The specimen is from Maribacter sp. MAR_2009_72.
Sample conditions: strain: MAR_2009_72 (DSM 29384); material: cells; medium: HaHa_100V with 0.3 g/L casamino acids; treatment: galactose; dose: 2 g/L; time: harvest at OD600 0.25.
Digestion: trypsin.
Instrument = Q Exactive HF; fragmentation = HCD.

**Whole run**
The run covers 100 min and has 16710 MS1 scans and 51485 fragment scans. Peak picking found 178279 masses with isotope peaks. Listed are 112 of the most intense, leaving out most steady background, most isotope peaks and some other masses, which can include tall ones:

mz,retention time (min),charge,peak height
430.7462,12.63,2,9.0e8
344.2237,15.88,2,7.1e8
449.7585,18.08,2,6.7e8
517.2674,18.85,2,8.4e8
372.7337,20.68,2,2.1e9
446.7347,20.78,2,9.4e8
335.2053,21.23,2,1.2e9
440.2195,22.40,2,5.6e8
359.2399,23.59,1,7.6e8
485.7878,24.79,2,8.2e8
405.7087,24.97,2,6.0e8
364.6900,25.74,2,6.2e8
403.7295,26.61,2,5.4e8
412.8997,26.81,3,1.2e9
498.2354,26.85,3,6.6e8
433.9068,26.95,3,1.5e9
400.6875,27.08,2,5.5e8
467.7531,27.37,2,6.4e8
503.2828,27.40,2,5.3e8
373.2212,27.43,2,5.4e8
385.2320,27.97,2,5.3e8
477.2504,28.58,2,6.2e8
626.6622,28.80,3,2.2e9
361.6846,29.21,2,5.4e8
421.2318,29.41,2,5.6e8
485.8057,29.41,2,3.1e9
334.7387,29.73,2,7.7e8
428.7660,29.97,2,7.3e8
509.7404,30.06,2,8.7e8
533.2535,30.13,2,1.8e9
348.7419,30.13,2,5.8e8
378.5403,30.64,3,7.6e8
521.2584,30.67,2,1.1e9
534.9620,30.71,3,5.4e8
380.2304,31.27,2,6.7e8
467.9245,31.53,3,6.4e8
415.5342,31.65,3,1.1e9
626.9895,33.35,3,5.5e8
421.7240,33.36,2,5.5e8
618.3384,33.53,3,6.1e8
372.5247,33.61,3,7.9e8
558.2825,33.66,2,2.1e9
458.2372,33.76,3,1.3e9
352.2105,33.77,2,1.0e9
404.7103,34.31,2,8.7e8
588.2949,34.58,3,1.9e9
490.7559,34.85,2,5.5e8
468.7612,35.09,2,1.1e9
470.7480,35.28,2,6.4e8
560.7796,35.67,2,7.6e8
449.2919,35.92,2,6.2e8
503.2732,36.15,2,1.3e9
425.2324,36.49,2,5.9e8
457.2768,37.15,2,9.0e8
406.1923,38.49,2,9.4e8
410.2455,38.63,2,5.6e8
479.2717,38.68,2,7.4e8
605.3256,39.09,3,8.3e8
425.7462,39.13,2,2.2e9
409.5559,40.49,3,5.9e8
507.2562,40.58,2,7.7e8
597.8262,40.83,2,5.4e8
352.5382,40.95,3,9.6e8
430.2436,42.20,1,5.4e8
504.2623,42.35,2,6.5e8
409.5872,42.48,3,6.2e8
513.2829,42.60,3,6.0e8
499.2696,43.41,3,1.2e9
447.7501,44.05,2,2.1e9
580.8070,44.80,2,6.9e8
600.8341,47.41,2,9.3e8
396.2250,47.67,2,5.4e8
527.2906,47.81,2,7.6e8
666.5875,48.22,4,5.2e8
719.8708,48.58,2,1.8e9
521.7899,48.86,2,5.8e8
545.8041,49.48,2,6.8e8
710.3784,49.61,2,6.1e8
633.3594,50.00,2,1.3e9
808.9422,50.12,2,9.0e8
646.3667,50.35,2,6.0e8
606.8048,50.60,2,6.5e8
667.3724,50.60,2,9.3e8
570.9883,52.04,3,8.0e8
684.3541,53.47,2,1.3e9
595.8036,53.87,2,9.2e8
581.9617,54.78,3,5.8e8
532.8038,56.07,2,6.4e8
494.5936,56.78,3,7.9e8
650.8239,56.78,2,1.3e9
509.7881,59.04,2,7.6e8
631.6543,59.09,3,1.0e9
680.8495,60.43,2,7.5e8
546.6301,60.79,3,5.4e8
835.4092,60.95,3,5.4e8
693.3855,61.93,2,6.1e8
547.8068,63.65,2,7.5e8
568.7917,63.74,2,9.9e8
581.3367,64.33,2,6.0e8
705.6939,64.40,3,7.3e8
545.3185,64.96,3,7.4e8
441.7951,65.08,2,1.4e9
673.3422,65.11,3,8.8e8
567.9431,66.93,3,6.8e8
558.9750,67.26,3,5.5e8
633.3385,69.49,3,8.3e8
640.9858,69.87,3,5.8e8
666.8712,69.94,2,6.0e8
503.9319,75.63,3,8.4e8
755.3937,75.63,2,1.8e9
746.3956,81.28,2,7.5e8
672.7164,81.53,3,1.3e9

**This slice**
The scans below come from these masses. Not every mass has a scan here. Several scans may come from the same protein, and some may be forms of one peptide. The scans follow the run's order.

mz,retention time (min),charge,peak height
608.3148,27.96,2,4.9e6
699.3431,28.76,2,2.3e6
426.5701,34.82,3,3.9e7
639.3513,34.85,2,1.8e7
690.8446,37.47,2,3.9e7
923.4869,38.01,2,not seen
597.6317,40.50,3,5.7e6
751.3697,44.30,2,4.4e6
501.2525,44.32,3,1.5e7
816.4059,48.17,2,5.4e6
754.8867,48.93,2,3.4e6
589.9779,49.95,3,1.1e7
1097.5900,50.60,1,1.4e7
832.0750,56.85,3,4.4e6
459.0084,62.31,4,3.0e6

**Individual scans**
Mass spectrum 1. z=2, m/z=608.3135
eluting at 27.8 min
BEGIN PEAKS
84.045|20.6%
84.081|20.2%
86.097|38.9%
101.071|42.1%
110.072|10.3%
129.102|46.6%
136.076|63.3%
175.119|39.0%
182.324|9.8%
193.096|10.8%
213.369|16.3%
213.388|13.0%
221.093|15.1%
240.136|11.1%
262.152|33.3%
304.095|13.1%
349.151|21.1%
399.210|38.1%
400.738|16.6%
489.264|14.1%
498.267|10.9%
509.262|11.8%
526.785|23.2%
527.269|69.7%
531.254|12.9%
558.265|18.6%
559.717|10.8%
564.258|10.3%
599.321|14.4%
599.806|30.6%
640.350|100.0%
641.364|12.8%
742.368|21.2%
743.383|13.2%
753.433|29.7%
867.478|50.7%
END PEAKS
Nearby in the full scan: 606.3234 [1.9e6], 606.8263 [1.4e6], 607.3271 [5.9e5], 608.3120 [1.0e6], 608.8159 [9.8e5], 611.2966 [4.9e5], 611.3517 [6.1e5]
Peak identities:
  175.119 y1 +R
  262.152 y2 +S
  399.210 y3 +H
  527.269 y4 +Q
  640.350 y5 +L
  753.433 y6 +L
  867.478 y7 +N
  498.267 y8²⁺ +Q
  526.785 y9²⁺ +G
  221.093 b2 +YG
  349.151 b3 +Q
  509.262 y4-H2O
  489.264 y8-H2O²⁺
  558.265 b5-H2O
  193.096 a2
  599.806 precursor-NH3²⁺
  84.045 Imm-Q-NH3
  86.097 Imm-L/I
  101.071 Imm-Q
  110.072 Imm-H
  136.076 Imm-Y
Top hit: YGQNLLQHSR, confident
From: Ribonuclease Y (rny, A0A1H4Q0L5, Maribacter dokdonensis)

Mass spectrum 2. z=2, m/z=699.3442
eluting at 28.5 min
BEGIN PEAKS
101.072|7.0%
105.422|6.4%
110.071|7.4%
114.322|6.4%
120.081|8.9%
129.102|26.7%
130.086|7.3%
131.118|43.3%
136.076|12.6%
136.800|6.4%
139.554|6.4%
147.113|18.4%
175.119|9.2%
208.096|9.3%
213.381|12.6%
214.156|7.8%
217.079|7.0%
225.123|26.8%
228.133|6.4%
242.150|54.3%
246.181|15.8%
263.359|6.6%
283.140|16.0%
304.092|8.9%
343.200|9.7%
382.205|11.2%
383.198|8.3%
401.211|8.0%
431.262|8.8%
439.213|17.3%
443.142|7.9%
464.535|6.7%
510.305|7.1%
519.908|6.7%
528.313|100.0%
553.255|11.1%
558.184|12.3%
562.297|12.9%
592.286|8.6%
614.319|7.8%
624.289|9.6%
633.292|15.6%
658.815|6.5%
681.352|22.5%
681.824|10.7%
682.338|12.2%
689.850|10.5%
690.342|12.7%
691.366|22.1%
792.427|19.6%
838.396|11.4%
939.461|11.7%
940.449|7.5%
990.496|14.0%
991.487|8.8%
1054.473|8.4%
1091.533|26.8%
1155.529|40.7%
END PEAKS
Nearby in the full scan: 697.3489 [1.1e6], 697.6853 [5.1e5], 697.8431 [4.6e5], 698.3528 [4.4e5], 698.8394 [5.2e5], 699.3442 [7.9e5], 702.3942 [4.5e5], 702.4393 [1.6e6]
Peak identities:
  147.113 y1 +K
  246.181 y2 +V
  431.262 y4 +GQ
  528.313 y5 +P
  691.366 y6 +Y
  792.427 y7 +T
  939.461 y8 +M[Oxidation]
  1054.473 y9 +D
  1155.529 y10 +T
  242.150 b2 +IQ
  343.200 b3 +T
  129.102 y1-H2O
  130.086 y1-NH3
  1091.533 y10-CH4SO
  633.292 y11-H2O²⁺
  225.123 b2-NH3
  214.156 a2
  689.850 precursor-H2O²⁺
  690.342 precursor-NH3²⁺
  228.133 int. QV
  283.140 int. PGQ
  101.072 Imm-Q
  136.076 Imm-Y
Top hit: IQTDM[Oxidation]TYPGQVK via the M+1 peak, confident
From: Ribonuclease Y (rny, A0A1H4Q0L5, Maribacter dokdonensis)

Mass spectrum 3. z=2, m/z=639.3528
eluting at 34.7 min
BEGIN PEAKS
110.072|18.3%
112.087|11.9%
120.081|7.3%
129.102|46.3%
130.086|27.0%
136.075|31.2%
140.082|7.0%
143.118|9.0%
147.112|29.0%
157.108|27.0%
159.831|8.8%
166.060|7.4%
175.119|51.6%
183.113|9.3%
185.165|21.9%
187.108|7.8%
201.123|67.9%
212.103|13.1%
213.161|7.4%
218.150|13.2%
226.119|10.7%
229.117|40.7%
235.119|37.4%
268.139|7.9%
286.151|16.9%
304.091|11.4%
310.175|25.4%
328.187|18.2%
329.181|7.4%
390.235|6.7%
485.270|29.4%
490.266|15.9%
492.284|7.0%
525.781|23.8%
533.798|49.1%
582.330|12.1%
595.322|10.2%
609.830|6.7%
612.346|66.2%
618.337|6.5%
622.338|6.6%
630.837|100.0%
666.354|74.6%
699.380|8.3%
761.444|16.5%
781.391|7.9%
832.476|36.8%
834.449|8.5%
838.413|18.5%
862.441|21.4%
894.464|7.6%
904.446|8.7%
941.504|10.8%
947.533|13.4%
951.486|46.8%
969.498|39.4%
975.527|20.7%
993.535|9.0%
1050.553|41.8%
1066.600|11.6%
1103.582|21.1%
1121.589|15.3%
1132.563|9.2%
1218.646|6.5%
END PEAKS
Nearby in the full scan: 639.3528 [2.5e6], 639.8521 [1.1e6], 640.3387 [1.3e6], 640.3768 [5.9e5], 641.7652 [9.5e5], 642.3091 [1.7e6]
Peak identities:
  175.119 y1 +R
  666.354 y5
  781.391 y6 +D
  894.464 y7 +L
  993.535 y8 +V
  1121.589 y9 +Q
  612.346 b5
  699.380 b6 +S
  862.441 b7 +Y
  975.527 b8 +I
  1103.582 b9 +Q
  157.108 y1-H2O
  286.151 y2-NH3
  268.139 b2-NH3
  595.322 b5-NH3
  834.449 a7
  947.533 a8
  630.837 precursor-NH3²⁺
  328.187 int. VLD
  112.087 Imm-R-NH3
  136.075 Imm-Y
Top hit: RQVLDSYIQR, confident
From: Ribonuclease Y (rny, A0A1H4Q0L5, Maribacter dokdonensis)

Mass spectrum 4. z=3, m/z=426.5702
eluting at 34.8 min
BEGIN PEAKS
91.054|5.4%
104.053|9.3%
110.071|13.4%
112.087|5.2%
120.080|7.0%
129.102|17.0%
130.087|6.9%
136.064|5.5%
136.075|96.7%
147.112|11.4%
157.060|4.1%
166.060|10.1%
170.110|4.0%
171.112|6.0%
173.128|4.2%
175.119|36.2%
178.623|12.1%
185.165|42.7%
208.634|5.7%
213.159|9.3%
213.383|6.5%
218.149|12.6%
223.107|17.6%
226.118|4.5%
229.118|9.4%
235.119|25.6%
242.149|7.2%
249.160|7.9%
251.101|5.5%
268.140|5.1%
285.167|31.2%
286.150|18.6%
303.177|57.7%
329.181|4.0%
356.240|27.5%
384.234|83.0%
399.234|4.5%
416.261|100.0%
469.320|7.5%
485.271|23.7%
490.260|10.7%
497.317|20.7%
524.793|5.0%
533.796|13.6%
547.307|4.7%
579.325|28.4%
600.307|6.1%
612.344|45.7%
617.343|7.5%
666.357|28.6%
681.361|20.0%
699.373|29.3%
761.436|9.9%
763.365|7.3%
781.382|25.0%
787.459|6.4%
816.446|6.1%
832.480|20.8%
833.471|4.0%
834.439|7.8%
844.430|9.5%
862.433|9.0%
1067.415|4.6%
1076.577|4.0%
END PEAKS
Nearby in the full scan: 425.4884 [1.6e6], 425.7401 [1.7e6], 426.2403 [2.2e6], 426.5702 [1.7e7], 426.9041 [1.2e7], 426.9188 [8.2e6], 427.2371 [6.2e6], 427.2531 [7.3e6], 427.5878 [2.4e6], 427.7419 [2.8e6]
Same neutral mass as scan 3, in a different charge state and at about the same time. The peaks in common include scan 3's b5, b6, b7, y1, y5 and y6.
Peak identities:
  175.119 y1 +R
  303.177 y2 +Q
  416.261 y3 +I
  208.634 y3²⁺
  579.325 y4 +Y
  666.357 y5 +S
  781.382 y6 +D
  285.167 b2 +RQ
  384.234 b3 +V
  497.317 b4 +L
  249.160 b4²⁺
  612.344 b5 +D
  699.373 b6 +S
  862.433 b7 +Y
  286.150 y2-NH3
  399.234 y3-NH3
  763.365 y6-H2O
  268.140 b2-NH3
  681.361 b6-H2O
  844.430 b7-H2O
  356.240 a3
  469.320 a4
  834.439 a7
  185.165 int. VL-CO
  213.159 int. VL
  223.107 int. SY-CO
  229.118 int. LD
  242.149 int. IQ
  251.101 int. SY
  112.087 Imm-R-NH3
  136.075 Imm-Y
Top hit: RQVLDSYIQR, confident
From: Ribonuclease Y (rny, A0A1H4Q0L5, Maribacter dokdonensis)

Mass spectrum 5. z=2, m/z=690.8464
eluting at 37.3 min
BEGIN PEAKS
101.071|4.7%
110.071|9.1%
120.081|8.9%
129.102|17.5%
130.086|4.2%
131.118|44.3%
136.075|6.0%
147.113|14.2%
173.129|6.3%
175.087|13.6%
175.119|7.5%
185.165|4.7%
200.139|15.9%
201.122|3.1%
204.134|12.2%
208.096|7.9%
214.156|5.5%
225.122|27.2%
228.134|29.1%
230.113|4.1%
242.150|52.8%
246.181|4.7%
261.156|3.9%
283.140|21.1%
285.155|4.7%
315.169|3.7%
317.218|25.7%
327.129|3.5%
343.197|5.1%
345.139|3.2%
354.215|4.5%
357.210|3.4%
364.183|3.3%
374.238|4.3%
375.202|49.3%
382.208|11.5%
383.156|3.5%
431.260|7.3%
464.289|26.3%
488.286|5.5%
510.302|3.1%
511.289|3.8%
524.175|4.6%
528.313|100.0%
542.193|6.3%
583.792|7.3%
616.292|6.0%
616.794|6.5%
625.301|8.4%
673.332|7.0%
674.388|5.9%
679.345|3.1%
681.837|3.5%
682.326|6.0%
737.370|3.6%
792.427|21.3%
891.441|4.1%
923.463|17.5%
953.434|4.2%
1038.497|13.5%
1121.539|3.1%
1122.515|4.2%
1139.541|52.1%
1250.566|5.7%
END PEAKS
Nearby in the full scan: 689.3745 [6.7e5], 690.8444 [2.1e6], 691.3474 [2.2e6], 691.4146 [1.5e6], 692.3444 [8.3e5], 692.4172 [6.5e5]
Peak identities:
  147.113 y1 +K
  246.181 y2 +V
  374.238 y3 +Q
  431.260 y4 +G
  528.313 y5 +P
  792.427 y7 +TY
  923.463 y8 +M
  1038.497 y9 +D
  1139.541 y10 +T
  242.150 b2 +IQ
  343.197 b3 +T
  129.102 y1-H2O
  130.086 y1-NH3
  357.210 y3-NH3
  511.289 y5-NH3
  1121.539 y10-H2O
  1122.515 y10-NH3
  1250.566 y11-NH3
  625.301 y11-H2O²⁺
  225.122 b2-NH3
  214.156 a2
  681.837 precursor-H2O²⁺
  682.326 precursor-NH3²⁺
  200.139 int. QV-CO
  228.134 int. QV
  230.113 int. QT
  283.140 int. PGQ
  285.155 int. GQV
  327.129 int. QTD-H2O
  345.139 int. QTD
  382.208 int. PGQV
  101.071 Imm-Q
  136.075 Imm-Y
Top hit: IQTDMTYPGQVK, confident
From: Ribonuclease Y (rny, A0A1H4Q0L5, Maribacter dokdonensis)

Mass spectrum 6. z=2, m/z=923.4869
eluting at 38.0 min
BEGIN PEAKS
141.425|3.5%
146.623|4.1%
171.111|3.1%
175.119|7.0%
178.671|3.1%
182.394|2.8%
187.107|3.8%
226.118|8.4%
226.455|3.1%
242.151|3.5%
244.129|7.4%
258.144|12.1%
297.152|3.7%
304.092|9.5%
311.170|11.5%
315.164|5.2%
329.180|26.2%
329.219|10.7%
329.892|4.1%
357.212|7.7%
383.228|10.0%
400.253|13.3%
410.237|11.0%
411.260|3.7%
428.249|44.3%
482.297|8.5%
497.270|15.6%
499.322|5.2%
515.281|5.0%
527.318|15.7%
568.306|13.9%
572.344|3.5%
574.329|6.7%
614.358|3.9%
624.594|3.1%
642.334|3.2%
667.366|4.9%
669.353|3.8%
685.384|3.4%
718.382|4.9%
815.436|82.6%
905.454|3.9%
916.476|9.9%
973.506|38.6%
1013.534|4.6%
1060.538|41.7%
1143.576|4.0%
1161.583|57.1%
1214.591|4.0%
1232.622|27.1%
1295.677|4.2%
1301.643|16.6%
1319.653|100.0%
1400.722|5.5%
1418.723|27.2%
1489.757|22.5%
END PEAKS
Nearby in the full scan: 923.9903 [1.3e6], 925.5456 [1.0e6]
Peak identities:
  175.119 y1 +R
  574.329 y5
  718.382 y7 +GS
  815.436 y8 +P
  916.476 y9 +T
  973.506 y10 +G
  1060.538 y11 +S
  1161.583 y12 +T
  1232.622 y13 +A
  1319.653 y14 +S
  1418.723 y15 +V
  1489.757 y16 +A
  187.107 b2 +VS
  244.129 b3 +G
  357.212 b4 +L
  428.249 b5 +A
  527.318 b6 +V
  685.384 b8 +SA
  1143.576 y12-H2O
  1301.643 y14-H2O
  1400.722 y15-H2O
  226.118 b3-H2O
  410.237 b5-H2O
  329.219 a4
  400.253 a5
  499.322 a6
  171.111 int. GL
  242.151 int. GLA
  258.144 int. SGL
  329.180 int. SGLA
Top hit: VSGLAVSATSGTPGSTANIR, confident

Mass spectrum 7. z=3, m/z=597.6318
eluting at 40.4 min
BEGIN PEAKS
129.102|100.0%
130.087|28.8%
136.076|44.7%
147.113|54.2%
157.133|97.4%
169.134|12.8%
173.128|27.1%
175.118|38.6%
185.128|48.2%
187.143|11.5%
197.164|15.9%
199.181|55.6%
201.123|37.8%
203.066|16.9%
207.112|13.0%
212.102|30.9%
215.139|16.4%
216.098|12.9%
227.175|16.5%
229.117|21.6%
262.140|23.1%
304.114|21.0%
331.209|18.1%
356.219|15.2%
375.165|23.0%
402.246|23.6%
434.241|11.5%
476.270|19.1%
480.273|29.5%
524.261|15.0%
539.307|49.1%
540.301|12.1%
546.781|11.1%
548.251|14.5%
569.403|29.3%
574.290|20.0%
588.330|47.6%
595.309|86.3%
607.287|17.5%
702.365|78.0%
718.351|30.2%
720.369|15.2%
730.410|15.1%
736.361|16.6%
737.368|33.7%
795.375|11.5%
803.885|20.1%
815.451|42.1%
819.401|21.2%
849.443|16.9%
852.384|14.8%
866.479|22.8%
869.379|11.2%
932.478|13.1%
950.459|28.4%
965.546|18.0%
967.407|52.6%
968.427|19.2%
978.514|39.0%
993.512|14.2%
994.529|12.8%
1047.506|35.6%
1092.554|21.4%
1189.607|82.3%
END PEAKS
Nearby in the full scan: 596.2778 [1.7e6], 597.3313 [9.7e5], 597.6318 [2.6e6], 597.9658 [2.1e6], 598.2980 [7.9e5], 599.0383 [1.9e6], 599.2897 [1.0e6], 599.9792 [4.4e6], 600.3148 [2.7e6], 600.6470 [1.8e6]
Peak identities:
  175.118 y1 +R
  402.246 y3 +NL
  539.307 y4 +H
  702.365 y5 +Y
  815.451 y6 +L
  978.514 y7 +Y
  1092.554 y8 +N
  546.781 y8²⁺
  1189.607 y9 +P
  595.309 y9²⁺
  803.885 y13²⁺
  185.128 b2 +LA
  157.133 a2
  304.114 int. SDT
  375.165 int. PNY
  136.076 Imm-Y
Top hit: LASDTNPNYLYHNLR, confident
Likely interfering peptide: LIDDYGADGVR, charge 2, m/z 597.29; its peaks: b2 227.175, y3 331.209, y6 574.290, y8 852.384, y9 967.407

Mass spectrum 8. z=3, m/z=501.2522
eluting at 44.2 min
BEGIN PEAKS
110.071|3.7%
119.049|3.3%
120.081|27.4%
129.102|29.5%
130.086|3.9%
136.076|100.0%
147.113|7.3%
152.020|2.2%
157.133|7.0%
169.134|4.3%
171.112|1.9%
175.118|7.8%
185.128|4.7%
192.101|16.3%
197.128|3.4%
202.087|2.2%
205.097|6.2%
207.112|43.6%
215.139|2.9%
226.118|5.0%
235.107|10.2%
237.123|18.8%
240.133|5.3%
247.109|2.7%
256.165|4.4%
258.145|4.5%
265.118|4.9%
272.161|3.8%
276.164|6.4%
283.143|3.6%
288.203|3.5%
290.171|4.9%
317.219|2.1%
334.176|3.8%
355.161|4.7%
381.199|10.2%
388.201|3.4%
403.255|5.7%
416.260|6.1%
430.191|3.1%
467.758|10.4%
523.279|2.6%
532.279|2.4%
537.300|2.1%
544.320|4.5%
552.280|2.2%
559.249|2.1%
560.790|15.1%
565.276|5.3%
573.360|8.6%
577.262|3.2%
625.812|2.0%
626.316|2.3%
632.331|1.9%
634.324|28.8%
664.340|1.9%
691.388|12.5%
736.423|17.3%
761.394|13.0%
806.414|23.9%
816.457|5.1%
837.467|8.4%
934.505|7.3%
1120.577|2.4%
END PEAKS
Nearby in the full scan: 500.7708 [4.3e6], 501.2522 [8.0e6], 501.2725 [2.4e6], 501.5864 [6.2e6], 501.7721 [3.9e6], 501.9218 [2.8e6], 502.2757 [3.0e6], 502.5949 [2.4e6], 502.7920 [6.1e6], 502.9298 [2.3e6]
Peak identities:
  175.118 y1 +R
  288.203 y2 +L
  416.260 y3 +Q
  544.320 y4 +Q
  691.388 y5 +F
  806.414 y6 +D
  934.505 y7 +K
  467.758 y7²⁺
  532.279 y8²⁺ +E
  1120.577 y9 +G
  560.790 y9²⁺
  634.324 y10²⁺ +F
  235.107 b2 +AY
  523.279 y8-H2O²⁺
  552.280 y9-NH3²⁺
  625.812 y10-NH3²⁺
  207.112 a2
  205.097 int. FG
  240.133 int. EK-H2O
  258.145 int. EK
  430.191 int. GEKD
  120.081 Imm-F
  136.076 Imm-Y
  626.316 y10-NH3²⁺ isotope
Top hit: AYFGEKDFQQLR, confident
From: Pantothenate synthetase (panC, A0ABY0UZ55, Maribacter dokdonensis)

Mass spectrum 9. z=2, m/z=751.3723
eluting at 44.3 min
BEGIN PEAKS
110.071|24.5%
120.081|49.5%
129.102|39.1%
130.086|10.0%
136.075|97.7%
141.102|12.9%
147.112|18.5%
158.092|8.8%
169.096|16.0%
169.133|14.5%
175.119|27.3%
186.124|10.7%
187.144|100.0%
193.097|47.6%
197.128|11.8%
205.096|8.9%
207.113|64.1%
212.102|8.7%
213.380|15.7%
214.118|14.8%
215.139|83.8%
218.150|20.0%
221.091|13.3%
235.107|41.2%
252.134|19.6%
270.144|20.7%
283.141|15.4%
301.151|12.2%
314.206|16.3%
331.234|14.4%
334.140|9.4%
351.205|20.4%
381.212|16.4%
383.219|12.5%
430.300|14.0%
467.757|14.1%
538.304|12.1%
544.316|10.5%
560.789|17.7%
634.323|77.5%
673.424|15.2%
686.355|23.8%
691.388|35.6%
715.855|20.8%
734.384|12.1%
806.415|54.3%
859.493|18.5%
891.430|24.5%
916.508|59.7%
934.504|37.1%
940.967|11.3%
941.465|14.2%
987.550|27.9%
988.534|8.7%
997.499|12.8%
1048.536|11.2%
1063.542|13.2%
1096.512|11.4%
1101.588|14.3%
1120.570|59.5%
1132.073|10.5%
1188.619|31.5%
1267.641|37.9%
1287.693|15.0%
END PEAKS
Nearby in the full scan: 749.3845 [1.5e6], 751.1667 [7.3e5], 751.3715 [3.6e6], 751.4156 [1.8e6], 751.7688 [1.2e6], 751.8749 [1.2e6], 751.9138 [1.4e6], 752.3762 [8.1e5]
Same neutral mass as scan 8, in a different charge state and at about the same time. Shared peaks include scan 8's y4, y5, y6, y7, y7²⁺, y9, y9²⁺ and y10²⁺.
Peak identities:
  175.119 y1 +R
  544.316 y4 +QQL
  691.388 y5 +F
  806.415 y6 +D
  934.504 y7 +K
  467.757 y7²⁺
  1063.542 y8 +E
  1120.570 y9 +G
  560.789 y9²⁺
  1267.641 y10 +F
  634.323 y10²⁺
  715.855 y11²⁺ +Y
  235.107 b2 +AY
  158.092 y1-NH3
  916.508 y7-H2O
  207.113 a2
  205.096 int. FG
  334.140 int. FGE
  120.081 Imm-F
  136.075 Imm-Y
Top hit: AYFGEKDFQQLR, confident
From: Pantothenate synthetase (panC, A0ABY0UZ55, Maribacter dokdonensis)
Likely interfering peptide: TIVSNAGGEGSVVIAK, charge 2, m/z 751.41; its peaks: y1 147.112, b2 215.139, y2 218.150, b3 314.206, y3 331.234, y4 430.300, y7 673.424, y11 987.550, y12 1101.588, y13 1188.619, y14 1287.693

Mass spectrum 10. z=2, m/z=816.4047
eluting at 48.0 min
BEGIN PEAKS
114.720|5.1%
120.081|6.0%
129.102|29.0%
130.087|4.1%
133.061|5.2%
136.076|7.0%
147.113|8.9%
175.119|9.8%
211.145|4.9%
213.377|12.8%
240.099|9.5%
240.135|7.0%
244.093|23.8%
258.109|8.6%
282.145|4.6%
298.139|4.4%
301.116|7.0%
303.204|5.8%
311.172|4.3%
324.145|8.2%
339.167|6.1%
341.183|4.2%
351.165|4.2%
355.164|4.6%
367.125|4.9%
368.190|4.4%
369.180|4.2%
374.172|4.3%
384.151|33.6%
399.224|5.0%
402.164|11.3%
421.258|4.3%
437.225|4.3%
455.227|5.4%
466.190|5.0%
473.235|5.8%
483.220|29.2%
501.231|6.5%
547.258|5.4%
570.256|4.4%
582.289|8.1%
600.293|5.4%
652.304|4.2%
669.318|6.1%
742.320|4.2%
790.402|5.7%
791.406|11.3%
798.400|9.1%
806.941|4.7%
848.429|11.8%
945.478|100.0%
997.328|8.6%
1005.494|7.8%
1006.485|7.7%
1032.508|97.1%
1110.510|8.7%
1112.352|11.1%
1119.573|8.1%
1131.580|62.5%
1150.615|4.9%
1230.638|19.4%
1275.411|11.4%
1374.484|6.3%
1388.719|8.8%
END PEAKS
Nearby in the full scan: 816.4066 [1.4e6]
Peak identities:
  175.119 y1 +R
  421.258 y3 +VF
  791.406 y7
  848.429 y8 +G
  945.478 y9 +P
  1032.508 y10 +S
  1131.580 y11 +V
  1230.638 y12 +V
  1388.719 y14 +GT
  244.093 b2 +DQ
  301.116 b3 +G
  402.164 b4 +T
  501.231 b5 +V
  600.293 b6 +V
  384.151 b4-H2O
  483.220 b5-H2O
  582.289 b6-H2O
  669.318 b7-H2O
  473.235 a5
  339.167 int. SPGP
  341.183 int. VSPG
  120.081 Imm-F
Top hit: DQGTVVSPGPGSEVFR, confident

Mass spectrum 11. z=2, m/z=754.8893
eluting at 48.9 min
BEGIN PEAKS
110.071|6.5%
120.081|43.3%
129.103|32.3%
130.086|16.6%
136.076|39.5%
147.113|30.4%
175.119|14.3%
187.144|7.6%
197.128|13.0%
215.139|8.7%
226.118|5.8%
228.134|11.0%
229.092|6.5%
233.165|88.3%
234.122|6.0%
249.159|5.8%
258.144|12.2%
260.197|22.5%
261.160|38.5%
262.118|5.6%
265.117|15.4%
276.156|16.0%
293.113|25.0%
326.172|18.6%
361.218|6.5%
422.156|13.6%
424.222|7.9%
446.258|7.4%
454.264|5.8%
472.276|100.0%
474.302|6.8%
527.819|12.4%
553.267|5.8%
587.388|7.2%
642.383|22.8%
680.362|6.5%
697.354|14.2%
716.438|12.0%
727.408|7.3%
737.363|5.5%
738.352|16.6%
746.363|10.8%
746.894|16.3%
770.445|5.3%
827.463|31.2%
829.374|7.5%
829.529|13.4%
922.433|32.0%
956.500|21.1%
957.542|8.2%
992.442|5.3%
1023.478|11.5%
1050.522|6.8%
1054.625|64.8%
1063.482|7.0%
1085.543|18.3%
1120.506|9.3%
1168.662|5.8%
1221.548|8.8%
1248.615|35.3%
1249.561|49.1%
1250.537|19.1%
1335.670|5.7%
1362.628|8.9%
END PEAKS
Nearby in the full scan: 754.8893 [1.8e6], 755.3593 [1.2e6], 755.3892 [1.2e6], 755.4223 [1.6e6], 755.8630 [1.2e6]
Peak identities:
  147.113 y1 +K
  276.156 y2 +E
  472.276 y4 +PV
  642.383 y6 +GL
  770.445 y7 +Q
  827.463 y8 +G
  956.500 y9 +E
  1085.543 y10 +E
  1248.615 y11 +Y
  261.160 b2 +FI
  424.222 b3 +Y
  553.267 b4 +E
  129.103 y1-H2O
  130.086 y1-NH3
  258.144 y2-H2O
  454.264 y4-H2O
  233.165 a2
  197.128 int. PV
  265.117 int. YE-CO
  293.113 int. YE
  326.172 int. PVE
  422.156 int. YEE
  120.081 Imm-F
  136.076 Imm-Y
Top hit: FIYEEGQGLPVEK, confident

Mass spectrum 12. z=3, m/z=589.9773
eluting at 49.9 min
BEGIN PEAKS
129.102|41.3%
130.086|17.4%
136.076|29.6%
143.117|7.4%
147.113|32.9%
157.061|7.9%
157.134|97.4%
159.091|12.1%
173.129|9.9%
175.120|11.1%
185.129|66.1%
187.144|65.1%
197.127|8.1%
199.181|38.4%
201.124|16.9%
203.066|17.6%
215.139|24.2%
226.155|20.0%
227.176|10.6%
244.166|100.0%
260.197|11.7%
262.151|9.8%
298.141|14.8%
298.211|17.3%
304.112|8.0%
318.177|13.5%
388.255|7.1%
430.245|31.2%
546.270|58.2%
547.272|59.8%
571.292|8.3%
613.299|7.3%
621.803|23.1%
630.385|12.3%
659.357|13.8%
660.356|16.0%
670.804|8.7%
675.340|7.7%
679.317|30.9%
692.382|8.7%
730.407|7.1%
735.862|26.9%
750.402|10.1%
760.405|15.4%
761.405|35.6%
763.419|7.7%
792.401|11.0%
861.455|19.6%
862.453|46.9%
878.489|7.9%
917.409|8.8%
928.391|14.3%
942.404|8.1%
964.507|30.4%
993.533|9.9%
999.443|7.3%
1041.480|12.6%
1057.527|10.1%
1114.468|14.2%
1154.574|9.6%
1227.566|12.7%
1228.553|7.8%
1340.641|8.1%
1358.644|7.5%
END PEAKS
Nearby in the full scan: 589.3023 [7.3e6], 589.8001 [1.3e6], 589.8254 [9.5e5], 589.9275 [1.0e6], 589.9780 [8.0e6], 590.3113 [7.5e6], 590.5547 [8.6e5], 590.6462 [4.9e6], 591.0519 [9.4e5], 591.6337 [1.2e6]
Peak identities:
  147.113 y1 +K
  244.166 y2 +P
  430.245 y3 +W
  692.382 y5 +YV
  1057.527 y8 +NNH
  621.803 y10²⁺ +GQ
  679.317 y11²⁺ +D
  735.862 y12²⁺ +L
  792.401 y13²⁺ +I
  185.129 b2 +AL
  298.211 b3 +I
  129.102 y1-H2O
  130.086 y1-NH3
  226.155 y2-H2O
  613.299 y10-NH3²⁺
  670.804 y11-NH3²⁺
  157.134 a2
  546.270 int. YVWP
  136.076 Imm-Y
  159.091 Imm-W
Top hit: ALILDGQNNHYVWPK, tentative or ALIIDGQNNHYVWPK, tentative
From: ThuA domain-containing protein (V1I91_06730, A0ABU7IS09, Maribacter cobaltidurans)

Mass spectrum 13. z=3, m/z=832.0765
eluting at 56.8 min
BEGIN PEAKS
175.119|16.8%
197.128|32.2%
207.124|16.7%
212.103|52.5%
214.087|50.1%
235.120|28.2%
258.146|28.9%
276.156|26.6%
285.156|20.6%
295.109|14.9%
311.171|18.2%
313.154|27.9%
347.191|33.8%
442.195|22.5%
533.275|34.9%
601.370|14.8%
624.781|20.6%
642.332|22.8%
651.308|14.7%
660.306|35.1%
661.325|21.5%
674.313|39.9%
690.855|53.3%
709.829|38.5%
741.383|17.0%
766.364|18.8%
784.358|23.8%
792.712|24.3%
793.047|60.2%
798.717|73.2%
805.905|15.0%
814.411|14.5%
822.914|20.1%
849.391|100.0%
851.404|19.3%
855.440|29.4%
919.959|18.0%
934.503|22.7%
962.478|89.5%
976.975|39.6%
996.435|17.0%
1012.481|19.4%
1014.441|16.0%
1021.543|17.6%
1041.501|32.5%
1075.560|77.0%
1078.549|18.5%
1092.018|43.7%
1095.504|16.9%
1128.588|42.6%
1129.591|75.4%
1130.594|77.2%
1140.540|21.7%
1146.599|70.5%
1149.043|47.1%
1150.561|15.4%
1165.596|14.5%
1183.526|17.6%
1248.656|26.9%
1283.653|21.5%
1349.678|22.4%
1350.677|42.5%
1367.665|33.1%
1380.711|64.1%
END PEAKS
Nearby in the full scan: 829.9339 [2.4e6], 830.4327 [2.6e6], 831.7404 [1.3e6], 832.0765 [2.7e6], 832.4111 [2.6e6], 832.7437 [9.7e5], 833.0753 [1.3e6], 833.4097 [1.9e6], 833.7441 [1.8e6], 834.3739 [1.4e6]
Peak identities:
  276.156 y2 +EK
  347.191 y3 +A
  533.275 y4 +W
  661.325 y5 +Q
  849.391 y7 +GM
  962.478 y8 +L
  1075.560 y9 +I
  1146.599 y10 +A
  1283.653 y11 +H
  642.332 y11²⁺
  1380.711 y12 +P
  690.855 y12²⁺
  741.383 y13²⁺ +T
  805.905 y14²⁺ +E
  855.440 y15²⁺ +V
  919.959 y16²⁺ +E
  976.975 y17²⁺ +N
  1041.501 y18²⁺ +E
  1092.018 y19²⁺ +T
  1149.043 y20²⁺ +N
  798.717 y21³⁺ +P
  197.128 b2 +VP
  311.171 b3 +N
  674.313 b12²⁺
  709.829 b13²⁺ +A
  766.364 b14²⁺ +I
  822.914 b15²⁺ +L
  258.146 y2-H2O
  1128.588 y10-H2O
  1140.540 y20-NH3²⁺
  1095.504 b10-H2O
  814.411 b15-NH3²⁺
  207.124 int. PH-CO
  212.103 int. PN
  235.120 int. PH
  442.195 int. PNTE
  1129.591 y10-H2O isotope
  1130.594 y10-H2O 2nd isotope
Top hit: VPNTENEVETPHAILGMQWAEK via the M+1 peak, confident
From: Ribonuclease Y (rny, A0A1H4Q0L5, Maribacter dokdonensis)

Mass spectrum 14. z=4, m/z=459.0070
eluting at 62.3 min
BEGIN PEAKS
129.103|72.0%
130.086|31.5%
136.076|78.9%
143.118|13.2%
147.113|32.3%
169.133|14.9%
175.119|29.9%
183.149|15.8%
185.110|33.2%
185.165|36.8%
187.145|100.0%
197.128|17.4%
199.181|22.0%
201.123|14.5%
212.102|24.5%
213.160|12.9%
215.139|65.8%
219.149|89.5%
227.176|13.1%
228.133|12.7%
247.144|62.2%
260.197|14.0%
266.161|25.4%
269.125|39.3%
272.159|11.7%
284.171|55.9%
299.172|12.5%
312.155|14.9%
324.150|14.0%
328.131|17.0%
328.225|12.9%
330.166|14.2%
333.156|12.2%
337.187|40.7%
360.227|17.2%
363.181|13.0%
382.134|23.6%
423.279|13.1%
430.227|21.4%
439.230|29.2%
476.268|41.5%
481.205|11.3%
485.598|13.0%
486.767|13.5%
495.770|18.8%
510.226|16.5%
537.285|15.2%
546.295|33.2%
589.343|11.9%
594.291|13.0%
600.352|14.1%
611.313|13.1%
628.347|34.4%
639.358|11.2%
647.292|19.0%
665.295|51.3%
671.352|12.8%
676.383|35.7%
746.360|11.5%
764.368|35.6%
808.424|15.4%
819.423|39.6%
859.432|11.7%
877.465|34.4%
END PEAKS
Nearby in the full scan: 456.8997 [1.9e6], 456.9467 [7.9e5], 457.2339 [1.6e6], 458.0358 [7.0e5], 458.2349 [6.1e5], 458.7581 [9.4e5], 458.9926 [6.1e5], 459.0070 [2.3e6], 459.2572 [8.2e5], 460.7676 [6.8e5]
Peak identities:
  147.113 y1 +K
  284.171 y2 +H
  665.295 y5 +HED
  333.156 y5²⁺
  764.368 y6 +V
  877.465 y7 +L
  439.230 y7²⁺
  495.770 y8²⁺ +L
  546.295 y9²⁺ +T
  247.144 b2 +FV
  360.227 b3 +L
  628.347 b6 +PNG
  129.103 y1-H2O
  130.086 y1-NH3
  266.161 y2-H2O
  510.226 y4-H2O
  647.292 y5-H2O
  324.150 y5-H2O²⁺
  746.360 y6-H2O
  859.432 y7-H2O
  430.227 y7-H2O²⁺
  486.767 y8-H2O²⁺
  537.285 y9-H2O²⁺
  611.313 b6-NH3
  219.149 a2
  600.352 a6
  269.125 int. PNG
  272.159 int. GLT
  328.225 int. LTL
  382.134 int. HED
  481.205 int. VHED
Top hit: FVLPNGLTLLVHEDHK via the M+1 peak, fairly confident

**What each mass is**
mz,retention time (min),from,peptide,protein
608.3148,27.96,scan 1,YGQNLLQHSR,rny
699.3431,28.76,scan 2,IQTDM[Oxidation]TYPGQVK via the M+1 peak,rny
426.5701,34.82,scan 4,RQVLDSYIQR,rny
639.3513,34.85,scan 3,RQVLDSYIQR,rny
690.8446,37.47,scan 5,IQTDMTYPGQVK,rny
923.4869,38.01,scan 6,VSGLAVSATSGTPGSTANIR,-
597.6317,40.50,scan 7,LASDTNPNYLYHNLR,-
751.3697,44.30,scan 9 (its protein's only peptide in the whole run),AYFGEKDFQQLR,panC (rests on one peptide)
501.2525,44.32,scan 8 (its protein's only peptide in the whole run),AYFGEKDFQQLR,panC (rests on one peptide)
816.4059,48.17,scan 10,DQGTVVSPGPGSEVFR,-
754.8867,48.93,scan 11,FIYEEGQGLPVEK,-
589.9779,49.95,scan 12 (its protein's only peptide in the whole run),ALILDGQNNHYVWPK (I or L uncertain),ThuA domain-containing protein (A0ABU7IS09) (rests on one peptide)
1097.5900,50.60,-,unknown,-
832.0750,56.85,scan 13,VPNTENEVETPHAILGMQWAEK via the M+1 peak,rny
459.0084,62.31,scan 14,FVLPNGLTLLVHEDHK via the M+1 peak,-

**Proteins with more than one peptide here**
- Scans 1, 2, 3, 4, 5 and 13: 4 peptides of Ribonuclease Y (rny, A0A1H4Q0L5, Maribacter dokdonensis). These scans cover residues 332-341, 373-394, 437-446 and 497-508 of its 522 residues.